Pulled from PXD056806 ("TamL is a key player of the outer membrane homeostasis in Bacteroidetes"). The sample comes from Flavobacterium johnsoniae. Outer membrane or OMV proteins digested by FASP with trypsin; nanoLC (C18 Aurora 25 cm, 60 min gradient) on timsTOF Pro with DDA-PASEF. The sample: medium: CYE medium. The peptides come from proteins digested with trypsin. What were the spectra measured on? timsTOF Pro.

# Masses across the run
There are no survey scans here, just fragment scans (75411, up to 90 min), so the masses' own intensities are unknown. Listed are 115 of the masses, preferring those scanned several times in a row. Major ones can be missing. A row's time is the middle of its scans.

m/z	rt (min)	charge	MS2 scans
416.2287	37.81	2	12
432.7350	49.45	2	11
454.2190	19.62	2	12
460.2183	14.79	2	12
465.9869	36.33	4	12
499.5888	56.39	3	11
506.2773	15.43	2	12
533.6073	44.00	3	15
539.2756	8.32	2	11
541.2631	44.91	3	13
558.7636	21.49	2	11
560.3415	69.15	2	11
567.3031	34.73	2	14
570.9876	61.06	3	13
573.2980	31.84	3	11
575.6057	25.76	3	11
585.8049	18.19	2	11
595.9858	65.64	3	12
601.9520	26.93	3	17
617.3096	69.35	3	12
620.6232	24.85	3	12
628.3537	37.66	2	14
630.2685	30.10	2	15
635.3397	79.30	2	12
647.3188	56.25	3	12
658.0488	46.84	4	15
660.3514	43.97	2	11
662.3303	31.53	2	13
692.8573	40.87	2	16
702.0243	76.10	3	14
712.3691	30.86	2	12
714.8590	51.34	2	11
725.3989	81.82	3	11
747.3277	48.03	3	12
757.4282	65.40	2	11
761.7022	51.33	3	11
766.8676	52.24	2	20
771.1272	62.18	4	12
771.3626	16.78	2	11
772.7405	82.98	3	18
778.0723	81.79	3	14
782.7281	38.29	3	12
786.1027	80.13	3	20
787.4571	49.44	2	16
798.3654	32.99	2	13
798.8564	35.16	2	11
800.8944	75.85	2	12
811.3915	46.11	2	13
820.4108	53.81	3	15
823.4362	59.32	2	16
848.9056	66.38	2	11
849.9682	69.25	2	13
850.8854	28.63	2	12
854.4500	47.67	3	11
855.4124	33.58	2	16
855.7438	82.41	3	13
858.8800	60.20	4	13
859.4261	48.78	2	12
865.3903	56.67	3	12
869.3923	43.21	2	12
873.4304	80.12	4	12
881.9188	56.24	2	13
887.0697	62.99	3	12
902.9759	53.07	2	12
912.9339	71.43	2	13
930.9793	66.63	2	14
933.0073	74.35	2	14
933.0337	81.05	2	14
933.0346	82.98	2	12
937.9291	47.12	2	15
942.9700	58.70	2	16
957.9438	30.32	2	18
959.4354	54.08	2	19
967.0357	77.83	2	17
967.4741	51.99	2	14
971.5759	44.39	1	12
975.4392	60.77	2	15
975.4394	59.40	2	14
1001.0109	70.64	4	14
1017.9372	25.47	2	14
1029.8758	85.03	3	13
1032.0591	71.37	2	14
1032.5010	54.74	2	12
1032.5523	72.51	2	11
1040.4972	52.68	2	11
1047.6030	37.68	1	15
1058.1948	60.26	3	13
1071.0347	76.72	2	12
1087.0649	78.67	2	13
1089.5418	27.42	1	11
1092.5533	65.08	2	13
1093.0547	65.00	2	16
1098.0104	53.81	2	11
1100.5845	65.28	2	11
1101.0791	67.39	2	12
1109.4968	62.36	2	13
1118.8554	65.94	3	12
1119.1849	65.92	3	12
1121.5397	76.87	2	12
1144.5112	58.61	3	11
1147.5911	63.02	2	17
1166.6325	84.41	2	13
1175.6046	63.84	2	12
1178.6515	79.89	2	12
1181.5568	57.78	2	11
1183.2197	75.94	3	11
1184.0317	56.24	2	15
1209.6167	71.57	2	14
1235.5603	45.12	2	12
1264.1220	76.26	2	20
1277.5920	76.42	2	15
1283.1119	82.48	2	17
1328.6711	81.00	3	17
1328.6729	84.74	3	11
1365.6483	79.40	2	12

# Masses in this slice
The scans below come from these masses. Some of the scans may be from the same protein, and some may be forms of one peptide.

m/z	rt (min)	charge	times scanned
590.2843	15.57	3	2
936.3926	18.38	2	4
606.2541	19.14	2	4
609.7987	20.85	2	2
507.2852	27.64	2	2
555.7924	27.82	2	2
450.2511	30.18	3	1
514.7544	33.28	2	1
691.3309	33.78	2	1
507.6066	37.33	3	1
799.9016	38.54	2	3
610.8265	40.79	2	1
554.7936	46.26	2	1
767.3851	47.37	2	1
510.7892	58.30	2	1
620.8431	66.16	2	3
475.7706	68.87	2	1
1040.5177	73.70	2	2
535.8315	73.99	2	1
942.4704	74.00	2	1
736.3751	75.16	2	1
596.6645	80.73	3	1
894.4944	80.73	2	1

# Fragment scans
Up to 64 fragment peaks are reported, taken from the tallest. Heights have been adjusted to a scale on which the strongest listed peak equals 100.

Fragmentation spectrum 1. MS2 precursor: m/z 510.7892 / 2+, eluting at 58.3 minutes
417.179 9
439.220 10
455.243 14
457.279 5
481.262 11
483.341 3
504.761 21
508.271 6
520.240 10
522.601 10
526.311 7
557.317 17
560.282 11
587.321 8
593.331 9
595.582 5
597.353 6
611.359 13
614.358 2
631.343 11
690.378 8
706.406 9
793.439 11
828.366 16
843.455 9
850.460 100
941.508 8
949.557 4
Peak annotations:
593.331: y5
706.406: y6
793.439: y7
850.460: y8
Top hit: AVGSLDFIAK
Estimated confidence: 90%

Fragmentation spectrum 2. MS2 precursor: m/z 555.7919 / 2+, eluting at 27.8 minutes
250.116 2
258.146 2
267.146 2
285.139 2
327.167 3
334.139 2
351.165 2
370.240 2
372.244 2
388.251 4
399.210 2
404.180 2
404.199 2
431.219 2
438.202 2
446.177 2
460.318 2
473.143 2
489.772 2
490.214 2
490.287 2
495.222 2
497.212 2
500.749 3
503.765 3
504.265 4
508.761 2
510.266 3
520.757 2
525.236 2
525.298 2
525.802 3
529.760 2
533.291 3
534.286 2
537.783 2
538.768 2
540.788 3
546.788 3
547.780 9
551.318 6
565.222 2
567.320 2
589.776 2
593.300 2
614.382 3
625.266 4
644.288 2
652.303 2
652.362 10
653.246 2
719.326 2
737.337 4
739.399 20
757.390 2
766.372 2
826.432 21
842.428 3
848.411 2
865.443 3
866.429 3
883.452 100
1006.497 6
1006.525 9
Peak annotations:
258.146: int. IGS
267.146: b3-H2O
388.251: y3
489.772: y9-H2O²⁺
534.286: y4-NH3
546.788: p-H2O²⁺
551.318: y4
652.362: y5
739.399: y6
826.432: y7
865.443: y8-H2O
866.429: y8-NH3
883.452: y8
Top hit: NIGSSTYQLK
Estimated confidence: 99%

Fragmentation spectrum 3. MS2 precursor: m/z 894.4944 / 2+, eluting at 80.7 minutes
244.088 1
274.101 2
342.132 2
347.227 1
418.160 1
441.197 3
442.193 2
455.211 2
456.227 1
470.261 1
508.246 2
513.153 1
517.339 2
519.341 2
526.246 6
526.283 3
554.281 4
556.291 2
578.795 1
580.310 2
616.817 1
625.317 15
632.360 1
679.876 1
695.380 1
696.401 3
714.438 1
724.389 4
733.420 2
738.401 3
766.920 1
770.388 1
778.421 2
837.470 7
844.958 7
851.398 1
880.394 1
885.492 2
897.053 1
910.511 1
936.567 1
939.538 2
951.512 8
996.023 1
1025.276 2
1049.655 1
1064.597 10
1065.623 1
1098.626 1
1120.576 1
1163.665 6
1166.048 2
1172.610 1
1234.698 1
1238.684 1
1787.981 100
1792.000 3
Peak annotations:
274.101: int. TDG
342.132: int. PED
347.227: y3
441.197: b4
455.211: int. PEDL
517.339: y5
526.246: int. PEDLA
526.283: a5
554.281: b5
625.317: b6
632.360: y6
724.389: b7
837.470: b8
844.958: y16²⁺
885.492: p-H2O²⁺
951.512: y9
1064.597: y10
1163.665: y11
1234.698: y12
1787.981: p
Top hit: VPEDLAVIAFTDGIISK
Estimated confidence: 99%

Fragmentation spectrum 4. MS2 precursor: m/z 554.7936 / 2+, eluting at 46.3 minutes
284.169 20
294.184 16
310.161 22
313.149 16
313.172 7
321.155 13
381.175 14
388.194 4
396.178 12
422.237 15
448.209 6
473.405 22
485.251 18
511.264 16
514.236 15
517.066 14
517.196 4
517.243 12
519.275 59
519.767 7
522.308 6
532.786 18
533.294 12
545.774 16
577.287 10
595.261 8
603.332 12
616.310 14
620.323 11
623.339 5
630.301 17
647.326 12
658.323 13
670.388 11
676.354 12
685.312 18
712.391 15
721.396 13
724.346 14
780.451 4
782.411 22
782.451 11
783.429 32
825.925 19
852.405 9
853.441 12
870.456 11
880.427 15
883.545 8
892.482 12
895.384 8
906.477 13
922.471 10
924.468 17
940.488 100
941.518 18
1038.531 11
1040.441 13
Peak annotations:
294.184: y2
422.237: y3
517.243: int. PASNF
519.275: y9²⁺
616.310: int. PASNFV
782.411: y6
922.471: y8-H2O
940.488: y8
Top hit: APASNFVQFK
Estimated confidence: 98%

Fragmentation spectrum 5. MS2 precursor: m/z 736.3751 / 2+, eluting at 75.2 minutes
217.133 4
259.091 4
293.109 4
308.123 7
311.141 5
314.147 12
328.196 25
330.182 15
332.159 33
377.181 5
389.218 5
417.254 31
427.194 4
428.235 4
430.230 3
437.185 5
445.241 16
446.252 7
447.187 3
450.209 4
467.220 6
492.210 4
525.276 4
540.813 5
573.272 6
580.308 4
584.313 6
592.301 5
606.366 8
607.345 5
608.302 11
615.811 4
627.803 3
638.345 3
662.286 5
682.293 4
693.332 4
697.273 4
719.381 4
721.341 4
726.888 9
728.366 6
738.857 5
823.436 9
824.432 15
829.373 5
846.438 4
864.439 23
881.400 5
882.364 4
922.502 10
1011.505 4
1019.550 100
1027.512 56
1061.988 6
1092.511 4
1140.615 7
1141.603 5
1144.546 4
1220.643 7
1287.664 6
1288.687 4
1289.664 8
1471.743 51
Peak annotations:
314.147: b3-H2O
328.196: y3-H2O
332.159: b3
389.218: int. FLQ
445.241: b4
580.308: a5
606.366: y5
608.302: b5
846.438: y7-H2O
864.439: y7
1027.512: y8
1140.615: y9
1287.664: y10
1471.743: p
Top hit: SPFIYEEFLQAK
Estimated confidence: 90%

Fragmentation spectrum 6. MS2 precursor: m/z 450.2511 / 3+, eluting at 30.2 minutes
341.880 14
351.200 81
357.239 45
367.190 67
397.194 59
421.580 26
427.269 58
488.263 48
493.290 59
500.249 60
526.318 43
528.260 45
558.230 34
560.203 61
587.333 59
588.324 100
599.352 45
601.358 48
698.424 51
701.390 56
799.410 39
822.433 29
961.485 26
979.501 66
Peak annotations:
351.200: y3
367.190: y6-NH3²⁺
427.269: b5
488.263: y4
587.333: y5
599.352: b7
961.485: y9-H2O
979.501: y9
Top hit: KAGLGTAYVHGFK
Estimated confidence: 99%

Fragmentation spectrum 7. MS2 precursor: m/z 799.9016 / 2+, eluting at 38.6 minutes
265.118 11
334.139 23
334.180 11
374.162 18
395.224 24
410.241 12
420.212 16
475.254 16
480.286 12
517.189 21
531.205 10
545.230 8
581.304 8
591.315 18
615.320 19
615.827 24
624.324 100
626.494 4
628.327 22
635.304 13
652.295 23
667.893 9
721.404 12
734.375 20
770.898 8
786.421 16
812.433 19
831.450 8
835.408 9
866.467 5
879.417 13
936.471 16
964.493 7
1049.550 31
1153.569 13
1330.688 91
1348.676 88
Peak annotations:
334.139: b3-H2O
420.212: y4
615.320: y12-H2O²⁺
615.827: y12-H2O²⁺ 13C
624.324: y12²⁺
635.304: y6
734.375: y7
835.408: y8
936.471: y9
964.493: b9
1049.550: y10
1330.688: y13-H2O
1348.676: y13
Top hit: YSTPTITTVSQSGEK
Estimated confidence: 99%

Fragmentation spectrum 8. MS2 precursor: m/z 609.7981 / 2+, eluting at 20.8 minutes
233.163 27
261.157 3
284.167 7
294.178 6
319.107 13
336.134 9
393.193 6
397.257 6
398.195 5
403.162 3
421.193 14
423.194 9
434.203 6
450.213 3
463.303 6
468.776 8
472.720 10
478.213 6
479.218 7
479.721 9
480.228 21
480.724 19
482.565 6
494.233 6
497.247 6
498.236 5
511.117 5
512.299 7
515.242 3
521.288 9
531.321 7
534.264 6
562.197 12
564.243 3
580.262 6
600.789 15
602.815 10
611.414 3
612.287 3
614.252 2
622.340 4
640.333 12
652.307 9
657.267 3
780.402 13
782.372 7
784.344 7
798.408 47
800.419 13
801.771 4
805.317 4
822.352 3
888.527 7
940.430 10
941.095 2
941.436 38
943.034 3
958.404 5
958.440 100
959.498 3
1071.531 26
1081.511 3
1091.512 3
Peak annotations:
233.163: a2
261.157: b2
284.167: y2
319.107: int. C[Carbamidomethyl]GT
393.193: a3
397.257: y3
421.193: b3
450.213: a4
478.213: b4
479.721: y8²⁺
494.233: int. QDIH
600.789: p-H2O²⁺
622.340: y5-H2O
640.333: y5
780.402: y7-H2O
798.408: y7
805.317: b7-NH3
822.352: b7
940.430: y8-H2O
958.440: y8
1071.531: y9
Top hit: FIC[Carbamidomethyl]GTQDIHK
Estimated confidence: 99%

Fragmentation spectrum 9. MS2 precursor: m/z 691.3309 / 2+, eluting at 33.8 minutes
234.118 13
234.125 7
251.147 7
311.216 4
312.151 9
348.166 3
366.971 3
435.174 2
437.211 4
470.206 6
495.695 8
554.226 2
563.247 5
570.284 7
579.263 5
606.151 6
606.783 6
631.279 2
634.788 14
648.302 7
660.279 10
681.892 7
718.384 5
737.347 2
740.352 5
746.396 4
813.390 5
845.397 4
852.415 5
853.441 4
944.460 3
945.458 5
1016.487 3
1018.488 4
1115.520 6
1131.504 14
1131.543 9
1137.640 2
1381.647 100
Peak annotations:
251.147: b2
348.166: b3-H2O
437.211: b4
470.206: y3
634.788: y11²⁺
648.302: b7-H2O
813.390: b8
945.458: y8
1016.487: y9
1131.504: y10
1381.647: p
Top hit: IHDATAGFVC[Carbamidomethyl]YK
Estimated confidence: 99%

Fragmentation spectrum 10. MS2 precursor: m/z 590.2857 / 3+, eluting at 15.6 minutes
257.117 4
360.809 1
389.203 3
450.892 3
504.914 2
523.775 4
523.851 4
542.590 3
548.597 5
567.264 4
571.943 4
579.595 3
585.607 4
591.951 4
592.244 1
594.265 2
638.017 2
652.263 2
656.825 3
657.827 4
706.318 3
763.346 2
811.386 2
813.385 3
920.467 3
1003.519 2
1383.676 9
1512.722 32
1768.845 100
Peak annotations:
504.914: y13³⁺
523.775: y9²⁺
592.244: y5-NH3
594.265: b6
656.825: y11²⁺
706.318: y6
1383.676: y12
1512.722: y13
1768.845: p
Top hit: GAQEAHEAIRPTDMSR
Estimated confidence: 90%

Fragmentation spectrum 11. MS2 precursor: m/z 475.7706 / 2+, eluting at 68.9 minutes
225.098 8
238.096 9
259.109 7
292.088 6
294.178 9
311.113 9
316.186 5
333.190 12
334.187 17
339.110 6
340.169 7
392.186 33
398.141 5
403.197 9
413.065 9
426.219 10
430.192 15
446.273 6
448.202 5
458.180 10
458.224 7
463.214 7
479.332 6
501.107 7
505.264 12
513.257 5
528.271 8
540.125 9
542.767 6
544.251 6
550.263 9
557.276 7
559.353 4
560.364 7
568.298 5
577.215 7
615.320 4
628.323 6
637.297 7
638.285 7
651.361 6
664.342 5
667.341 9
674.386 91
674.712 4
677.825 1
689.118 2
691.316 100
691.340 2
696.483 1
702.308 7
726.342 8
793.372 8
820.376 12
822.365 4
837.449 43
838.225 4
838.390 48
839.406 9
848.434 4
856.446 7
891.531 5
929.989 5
Peak annotations:
333.190: y2
392.186: b3
446.273: y3
505.264: b4
559.353: y4
674.386: y5
837.449: y6
Top hit: LYDLIWK
Estimated confidence: 98%

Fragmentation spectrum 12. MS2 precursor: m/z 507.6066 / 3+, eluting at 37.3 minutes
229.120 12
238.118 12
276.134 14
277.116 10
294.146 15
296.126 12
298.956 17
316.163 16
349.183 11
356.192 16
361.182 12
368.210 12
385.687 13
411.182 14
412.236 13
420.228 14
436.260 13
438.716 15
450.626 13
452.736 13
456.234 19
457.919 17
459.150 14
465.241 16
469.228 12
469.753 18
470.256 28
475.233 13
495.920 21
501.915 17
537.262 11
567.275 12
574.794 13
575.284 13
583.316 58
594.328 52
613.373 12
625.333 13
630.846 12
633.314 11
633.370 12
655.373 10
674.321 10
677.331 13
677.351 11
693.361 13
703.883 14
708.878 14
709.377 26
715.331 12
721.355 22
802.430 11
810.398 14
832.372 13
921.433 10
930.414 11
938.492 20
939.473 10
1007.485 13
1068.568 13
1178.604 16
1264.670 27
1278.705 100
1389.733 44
Peak annotations:
356.192: b3
412.236: y8²⁺
436.260: y4
469.753: y9²⁺
574.794: y11-NH3²⁺
583.316: b5
594.328: y6
630.846: y12-H2O²⁺
677.351: y7-H2O
703.883: y13²⁺
938.492: y9
1278.705: y12
1389.733: y13-NH3
Top hit: NQLNIDKTSAAFAK
Estimated confidence: 99%

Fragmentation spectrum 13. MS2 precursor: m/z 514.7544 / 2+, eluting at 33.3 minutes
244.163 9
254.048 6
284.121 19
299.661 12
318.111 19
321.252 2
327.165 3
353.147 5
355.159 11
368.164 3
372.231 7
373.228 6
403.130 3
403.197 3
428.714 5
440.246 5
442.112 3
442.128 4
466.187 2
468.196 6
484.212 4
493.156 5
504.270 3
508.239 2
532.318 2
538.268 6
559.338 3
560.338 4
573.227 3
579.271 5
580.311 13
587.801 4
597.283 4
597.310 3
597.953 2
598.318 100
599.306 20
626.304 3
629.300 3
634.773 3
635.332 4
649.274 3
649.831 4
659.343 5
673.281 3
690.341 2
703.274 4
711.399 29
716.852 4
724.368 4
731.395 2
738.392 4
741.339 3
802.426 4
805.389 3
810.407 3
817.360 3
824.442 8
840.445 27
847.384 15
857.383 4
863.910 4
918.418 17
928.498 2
Peak annotations:
244.163: y2
284.121: int. PEG
299.661: y6²⁺
318.111: b3
355.159: int. PEGA
372.231: y4
580.311: y6-H2O
598.318: y6
711.399: y7
840.445: y8
Top hit: GMEIPEGAPK
Estimated confidence: 99%

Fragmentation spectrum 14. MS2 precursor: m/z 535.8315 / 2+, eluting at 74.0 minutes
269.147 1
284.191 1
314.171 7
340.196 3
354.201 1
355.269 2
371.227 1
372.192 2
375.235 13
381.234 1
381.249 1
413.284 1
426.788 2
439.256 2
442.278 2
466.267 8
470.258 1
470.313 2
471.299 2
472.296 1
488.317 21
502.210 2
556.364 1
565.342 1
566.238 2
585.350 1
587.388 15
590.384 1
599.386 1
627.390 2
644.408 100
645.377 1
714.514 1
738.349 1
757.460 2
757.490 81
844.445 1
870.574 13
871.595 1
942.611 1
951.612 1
Peak annotations:
314.171: b3
375.235: y3
426.788: y8-H2O²⁺
466.267: b5-H2O
470.313: y4-H2O
488.317: y4
587.388: y5
644.408: y6
757.490: y7
870.574: y8
Top hit: EAILGVISLR
Estimated confidence: 99%

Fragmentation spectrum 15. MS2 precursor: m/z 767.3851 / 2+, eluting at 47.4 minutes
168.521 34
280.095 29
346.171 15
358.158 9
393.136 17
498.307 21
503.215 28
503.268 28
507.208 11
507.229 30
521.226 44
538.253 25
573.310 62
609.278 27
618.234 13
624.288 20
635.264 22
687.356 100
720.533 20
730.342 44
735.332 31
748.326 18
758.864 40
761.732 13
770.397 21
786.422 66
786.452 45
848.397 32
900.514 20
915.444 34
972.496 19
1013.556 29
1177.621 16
Peak annotations:
358.158: b3
503.215: b4-H2O
521.226: b4
573.310: y5
618.234: b5-NH3
635.264: b5
687.356: y6
730.342: b6-H2O
758.864: p-NH3²⁺
786.422: y7
1013.556: y9
Top hit: EIDYNLVNAQQAR
Estimated confidence: 99%

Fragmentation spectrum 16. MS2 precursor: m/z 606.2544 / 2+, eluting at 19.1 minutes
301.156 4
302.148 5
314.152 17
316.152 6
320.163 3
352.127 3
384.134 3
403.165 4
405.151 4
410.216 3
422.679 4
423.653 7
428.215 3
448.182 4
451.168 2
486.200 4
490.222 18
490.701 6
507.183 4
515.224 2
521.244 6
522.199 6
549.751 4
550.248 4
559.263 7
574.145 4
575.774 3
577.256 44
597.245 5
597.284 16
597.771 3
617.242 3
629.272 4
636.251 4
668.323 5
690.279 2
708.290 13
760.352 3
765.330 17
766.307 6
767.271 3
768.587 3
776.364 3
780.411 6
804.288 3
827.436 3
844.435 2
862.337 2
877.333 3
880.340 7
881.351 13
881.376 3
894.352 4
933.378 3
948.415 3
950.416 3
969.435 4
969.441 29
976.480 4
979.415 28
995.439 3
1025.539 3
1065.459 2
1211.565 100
Peak annotations:
314.152: b3-H2O
403.165: int. VDGM
486.200: b5-H2O
490.222: y5
577.256: y6
597.245: p-H2O²⁺
617.242: b6-H2O
690.279: y7-H2O
708.290: y7
765.330: y8
862.337: y9-H2O
880.340: y9
979.415: y10
Top hit: MTVDGMSGNN[Deamidated]GK
Estimated confidence: 75%
Also possible: MTVDGMSGN[Deamidated]NGK (25%)

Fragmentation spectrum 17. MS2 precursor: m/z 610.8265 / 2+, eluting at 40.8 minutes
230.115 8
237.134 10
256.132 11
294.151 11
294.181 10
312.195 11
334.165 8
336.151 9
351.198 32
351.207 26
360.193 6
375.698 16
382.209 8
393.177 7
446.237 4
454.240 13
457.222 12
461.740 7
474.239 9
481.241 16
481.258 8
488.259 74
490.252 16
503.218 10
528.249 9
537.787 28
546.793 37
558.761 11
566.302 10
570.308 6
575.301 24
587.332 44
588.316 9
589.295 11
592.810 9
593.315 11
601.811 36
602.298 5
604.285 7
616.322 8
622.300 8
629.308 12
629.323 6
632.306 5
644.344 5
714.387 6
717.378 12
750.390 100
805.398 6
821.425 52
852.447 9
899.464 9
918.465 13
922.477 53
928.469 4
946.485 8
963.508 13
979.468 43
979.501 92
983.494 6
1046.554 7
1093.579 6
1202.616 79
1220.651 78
Compared with scan 6, the neutral mass is about 128.09 Da lighter. The peaks in common include that scan's y3, y4, y5 and y9.
Peak annotations:
237.134: int. VH
294.181: y2
336.151: int. TAY
351.207: y3
375.698: y6²⁺
382.209: b5-H2O
393.177: int. GTAY
461.740: y8²⁺
481.241: y9-H2O²⁺
488.259: y4
490.252: y9²⁺
537.787: y10-H2O²⁺
546.793: y10²⁺
566.302: y11-H2O²⁺
570.308: y5-NH3
575.301: y11²⁺
587.332: y5
601.811: p-H2O²⁺
750.390: y6
821.425: y7
922.477: y8
979.501: y9
Top hit: AGLGTAYVHGFK
Estimated confidence: 99%

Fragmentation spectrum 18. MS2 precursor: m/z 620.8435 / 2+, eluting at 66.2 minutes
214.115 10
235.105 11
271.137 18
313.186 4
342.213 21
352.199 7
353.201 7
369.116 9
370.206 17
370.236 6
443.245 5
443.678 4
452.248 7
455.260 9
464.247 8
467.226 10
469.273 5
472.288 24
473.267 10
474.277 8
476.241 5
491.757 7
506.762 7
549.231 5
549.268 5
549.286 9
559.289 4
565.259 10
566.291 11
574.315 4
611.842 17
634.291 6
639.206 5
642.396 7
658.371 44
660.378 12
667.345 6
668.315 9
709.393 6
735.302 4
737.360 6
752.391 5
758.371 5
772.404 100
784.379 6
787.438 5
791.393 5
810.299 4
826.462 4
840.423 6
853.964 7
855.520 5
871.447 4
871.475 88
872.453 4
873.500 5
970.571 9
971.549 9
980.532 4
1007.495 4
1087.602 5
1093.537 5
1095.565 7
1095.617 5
Peak annotations:
271.137: b3
313.186: int. VNV
342.213: a4
352.199: b4-H2O
370.206: b4
452.248: b5-NH3
455.260: y4-NH3
469.273: b5
472.288: y4
566.291: b6-NH3
611.842: p-H2O²⁺
658.371: y5
772.404: y6
871.475: y7
Top hit: GVNVVNWPLSR
Estimated confidence: 99%

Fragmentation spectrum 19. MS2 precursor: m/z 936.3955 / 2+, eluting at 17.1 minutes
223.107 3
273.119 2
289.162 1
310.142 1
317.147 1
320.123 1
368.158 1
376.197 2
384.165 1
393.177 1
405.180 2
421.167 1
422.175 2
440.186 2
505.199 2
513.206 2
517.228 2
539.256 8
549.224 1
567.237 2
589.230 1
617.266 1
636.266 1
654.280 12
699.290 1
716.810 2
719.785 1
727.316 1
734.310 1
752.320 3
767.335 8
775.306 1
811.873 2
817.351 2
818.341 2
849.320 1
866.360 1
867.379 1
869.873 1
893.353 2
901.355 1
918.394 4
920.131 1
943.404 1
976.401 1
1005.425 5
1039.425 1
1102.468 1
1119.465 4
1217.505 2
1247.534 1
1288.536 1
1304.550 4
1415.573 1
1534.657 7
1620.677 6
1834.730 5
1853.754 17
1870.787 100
Peak annotations: nothing assigned
Top hit: no confident match
Some peaks fit a peptide that may have been co-isolated: SYSTQGQNSTYDYSNR, charge 2, m/z 935.90; its peaks: y2 289.162, y4 539.256, b5 567.237, y5 654.280, b7 752.320, y6 817.351, b8 866.360, y7 918.394, y8 1005.425, y9 1119.465, b11 1217.505, y10 1247.534, y11 1304.550

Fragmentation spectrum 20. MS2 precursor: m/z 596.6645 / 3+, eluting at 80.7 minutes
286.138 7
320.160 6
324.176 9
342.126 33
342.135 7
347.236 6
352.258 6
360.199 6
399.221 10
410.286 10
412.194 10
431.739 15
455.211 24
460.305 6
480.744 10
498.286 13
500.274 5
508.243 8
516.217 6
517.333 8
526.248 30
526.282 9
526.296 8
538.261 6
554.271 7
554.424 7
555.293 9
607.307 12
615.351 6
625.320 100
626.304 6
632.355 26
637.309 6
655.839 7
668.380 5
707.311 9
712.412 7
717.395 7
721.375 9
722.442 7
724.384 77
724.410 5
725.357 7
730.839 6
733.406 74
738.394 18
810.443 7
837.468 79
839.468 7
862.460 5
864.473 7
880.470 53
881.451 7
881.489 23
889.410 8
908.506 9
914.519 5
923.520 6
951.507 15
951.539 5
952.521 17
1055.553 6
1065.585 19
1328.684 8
The same neutral mass as scan 3, at another charge and at about the same time. Shared peaks include scan 3's b6, b7, b8, y3, y5, y6 and y9.
Peak annotations:
286.138: int. DGI
320.160: int. AFT
342.126: int. PED
347.236: y3
399.221: int. DLAV
431.739: y8-H2O²⁺
455.211: int. PEDL
460.305: y4
517.333: y5
526.248: int. PEDLA
607.307: b6-H2O
625.320: b6
632.355: y6
724.384: b7
733.406: y7
837.468: b8
862.460: y8-H2O
880.470: y8
908.506: b9
951.507: y9
1328.684: b13
Top hit: VPEDLAVIAFTDGIISK
Estimated confidence: 99%

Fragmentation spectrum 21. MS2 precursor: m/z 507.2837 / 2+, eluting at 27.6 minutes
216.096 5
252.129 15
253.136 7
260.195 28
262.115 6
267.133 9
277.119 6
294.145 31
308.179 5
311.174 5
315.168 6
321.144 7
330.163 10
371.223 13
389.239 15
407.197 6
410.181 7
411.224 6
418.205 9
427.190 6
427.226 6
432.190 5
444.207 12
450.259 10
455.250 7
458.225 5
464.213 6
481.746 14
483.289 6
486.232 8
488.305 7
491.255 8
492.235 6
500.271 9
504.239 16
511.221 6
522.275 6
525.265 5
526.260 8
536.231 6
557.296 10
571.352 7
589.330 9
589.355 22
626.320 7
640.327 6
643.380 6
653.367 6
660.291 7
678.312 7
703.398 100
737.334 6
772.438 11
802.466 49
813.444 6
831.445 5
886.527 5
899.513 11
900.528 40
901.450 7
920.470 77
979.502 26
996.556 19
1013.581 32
Peak annotations:
260.195: y2
294.145: b3-NH3
311.174: b3
315.168: int. VNT
330.163: int. TVE
371.223: y3-H2O
389.239: y3
407.197: b4-H2O
444.207: int. NTVE
450.259: y8²⁺
488.305: y4
526.260: b5
571.352: y5-H2O
589.355: y5
640.327: int. PVNTVE
703.398: y6
737.334: b7-NH3
802.466: y7
899.513: y8
Top hit: NPVNTVEIK
Estimated confidence: 99%

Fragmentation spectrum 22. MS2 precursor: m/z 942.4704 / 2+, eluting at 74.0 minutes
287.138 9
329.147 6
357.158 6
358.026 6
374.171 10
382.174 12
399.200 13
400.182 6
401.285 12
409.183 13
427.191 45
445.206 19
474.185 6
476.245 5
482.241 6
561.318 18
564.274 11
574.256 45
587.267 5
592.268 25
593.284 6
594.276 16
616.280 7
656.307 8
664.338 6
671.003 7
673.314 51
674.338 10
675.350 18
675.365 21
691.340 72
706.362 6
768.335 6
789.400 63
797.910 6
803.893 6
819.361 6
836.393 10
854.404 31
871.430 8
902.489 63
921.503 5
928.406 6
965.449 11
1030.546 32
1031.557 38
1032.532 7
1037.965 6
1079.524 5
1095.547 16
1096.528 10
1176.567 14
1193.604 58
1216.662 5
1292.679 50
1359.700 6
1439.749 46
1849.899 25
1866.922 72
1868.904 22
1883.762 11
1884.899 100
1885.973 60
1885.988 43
Peak annotations:
287.138: int. ANT
374.171: b4
401.285: y3
427.191: b5-H2O
445.206: b5
561.318: y4
564.274: a6
574.256: b6-H2O
592.268: b6
675.365: y5
691.340: b7
789.400: y6
797.910: y13-NH3²⁺
836.393: b8-H2O
854.404: b8
902.489: y7
1030.546: y8
1031.557: y8 13C
1095.547: b10
1193.604: y9
1292.679: y10
1439.749: y11
Top hit: SANTAFVYQLNNC[Carbamidomethyl]LLR
Estimated confidence: 99%

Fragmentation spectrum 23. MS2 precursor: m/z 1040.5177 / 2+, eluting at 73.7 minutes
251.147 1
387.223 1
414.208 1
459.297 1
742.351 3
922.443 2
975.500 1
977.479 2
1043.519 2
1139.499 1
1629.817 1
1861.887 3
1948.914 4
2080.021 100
Peak annotations:
251.147: b2
414.208: b3
742.351: b6
922.443: b16-H2O²⁺
1861.887: b16
1948.914: b17
Top hit: LHYNDVDDLKLSDVAYSL
Estimated confidence: 90%

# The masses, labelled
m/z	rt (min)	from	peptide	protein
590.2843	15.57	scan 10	GAQEAHEAIRPTDMSR	topA
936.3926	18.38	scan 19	no label	-
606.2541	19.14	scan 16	MTVDGMSGNN[Deamidated]GK (site uncertain)	Hypothetical lipoprotein (A5FAP7)
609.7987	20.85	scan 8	FIC[Carbamidomethyl]GTQDIHK	kbl
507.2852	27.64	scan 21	NPVNTVEIK	Hypothetical lipoprotein (A5FAP7)
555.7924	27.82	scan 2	NIGSSTYQLK	Hypothetical lipoprotein (A5FAP7)
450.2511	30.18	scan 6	KAGLGTAYVHGFK	Dolichol-phosphate mannosyltransferase (A0A1M5TCZ8)
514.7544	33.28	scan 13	GMEIPEGAPK	DoxX protein (A0A1M5M9B8)
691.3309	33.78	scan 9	IHDATAGFVC[Carbamidomethyl]YK	Dolichol-phosphate mannosyltransferase (A0A1M5TCZ8)
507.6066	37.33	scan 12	NQLNIDKTSAAFAK	Hypothetical lipoprotein (A5FAP7)
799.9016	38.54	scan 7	YSTPTITTVSQSGEK	Transcriptional regulator, LacI family (A0A1M6QQ19)
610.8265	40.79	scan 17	AGLGTAYVHGFK	Dolichol-phosphate mannosyltransferase (A0A1M5TCZ8)
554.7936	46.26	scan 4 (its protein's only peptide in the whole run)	APASNFVQFK	beta-N-acetylhexosaminidase (A5FIA4) (rests on one peptide)
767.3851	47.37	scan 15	EIDYNLVNAQQAR	topA
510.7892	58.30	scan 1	AVGSLDFIAK	TonB-dependent receptor (A5FMJ2)
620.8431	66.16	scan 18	GVNVVNWPLSR	Dolichol-phosphate mannosyltransferase (A0A1M5TCZ8)
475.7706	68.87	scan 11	LYDLIWK	topA
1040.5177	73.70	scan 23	LHYNDVDDLKLSDVAYSL	DoxX protein (A0A1M5M9B8)
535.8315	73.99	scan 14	EAILGVISLR	Dolichol-phosphate mannosyltransferase (A0A1M5TCZ8)
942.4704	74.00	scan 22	SANTAFVYQLNNC[Carbamidomethyl]LLR	Hypothetical lipoprotein (A5FAP7)
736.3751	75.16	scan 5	SPFIYEEFLQAK	TonB-dependent receptor (A5FMJ2)
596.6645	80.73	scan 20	VPEDLAVIAFTDGIISK	Transcriptional regulator, LacI family (A0A1M6QQ19)
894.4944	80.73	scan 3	VPEDLAVIAFTDGIISK	Transcriptional regulator, LacI family (A0A1M6QQ19)

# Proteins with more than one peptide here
- Scans 1 and 5: 2 peptides of TonB-dependent receptor (Fjoh_0545, A5FMJ2). These scans cover residues 673-684 and 862-871 of its 922 residues.
- Scans 2, 12, 16, 21 and 22: 5 peptides of Hypothetical lipoprotein (Fjoh_4720, A5FAP7). These scans cover residues 47-56, 82-93, 299-307, 407-422 and 457-470 of its 503 residues.
- Scans 3, 7 and 20: 2 peptides of Transcriptional regulator, LacI family (SAMN05444388_101541, A0A1M6QQ19). These scans cover residues 269-300 of its 343 residues.
- Scans 6, 9, 14, 17 and 18: 5 peptides of Dolichol-phosphate mannosyltransferase (SAMN05444388_11176, A0A1M5TCZ8). These scans cover residues 67-79, 126-136, 155-166 and 224-233 of its 241 residues.
- Scans 10, 11 and 15: 3 peptides of DNA topoisomerase 1 (topA, A5FIU3). These scans cover residues 127-139, 324-339 and 351-357 of its 839 residues.
- Scans 13 and 23: 2 peptides of DoxX protein (SAMN05444388_10477, A0A1M5M9B8). These scans cover residues 190-199 and 356-373 of its 373 residues.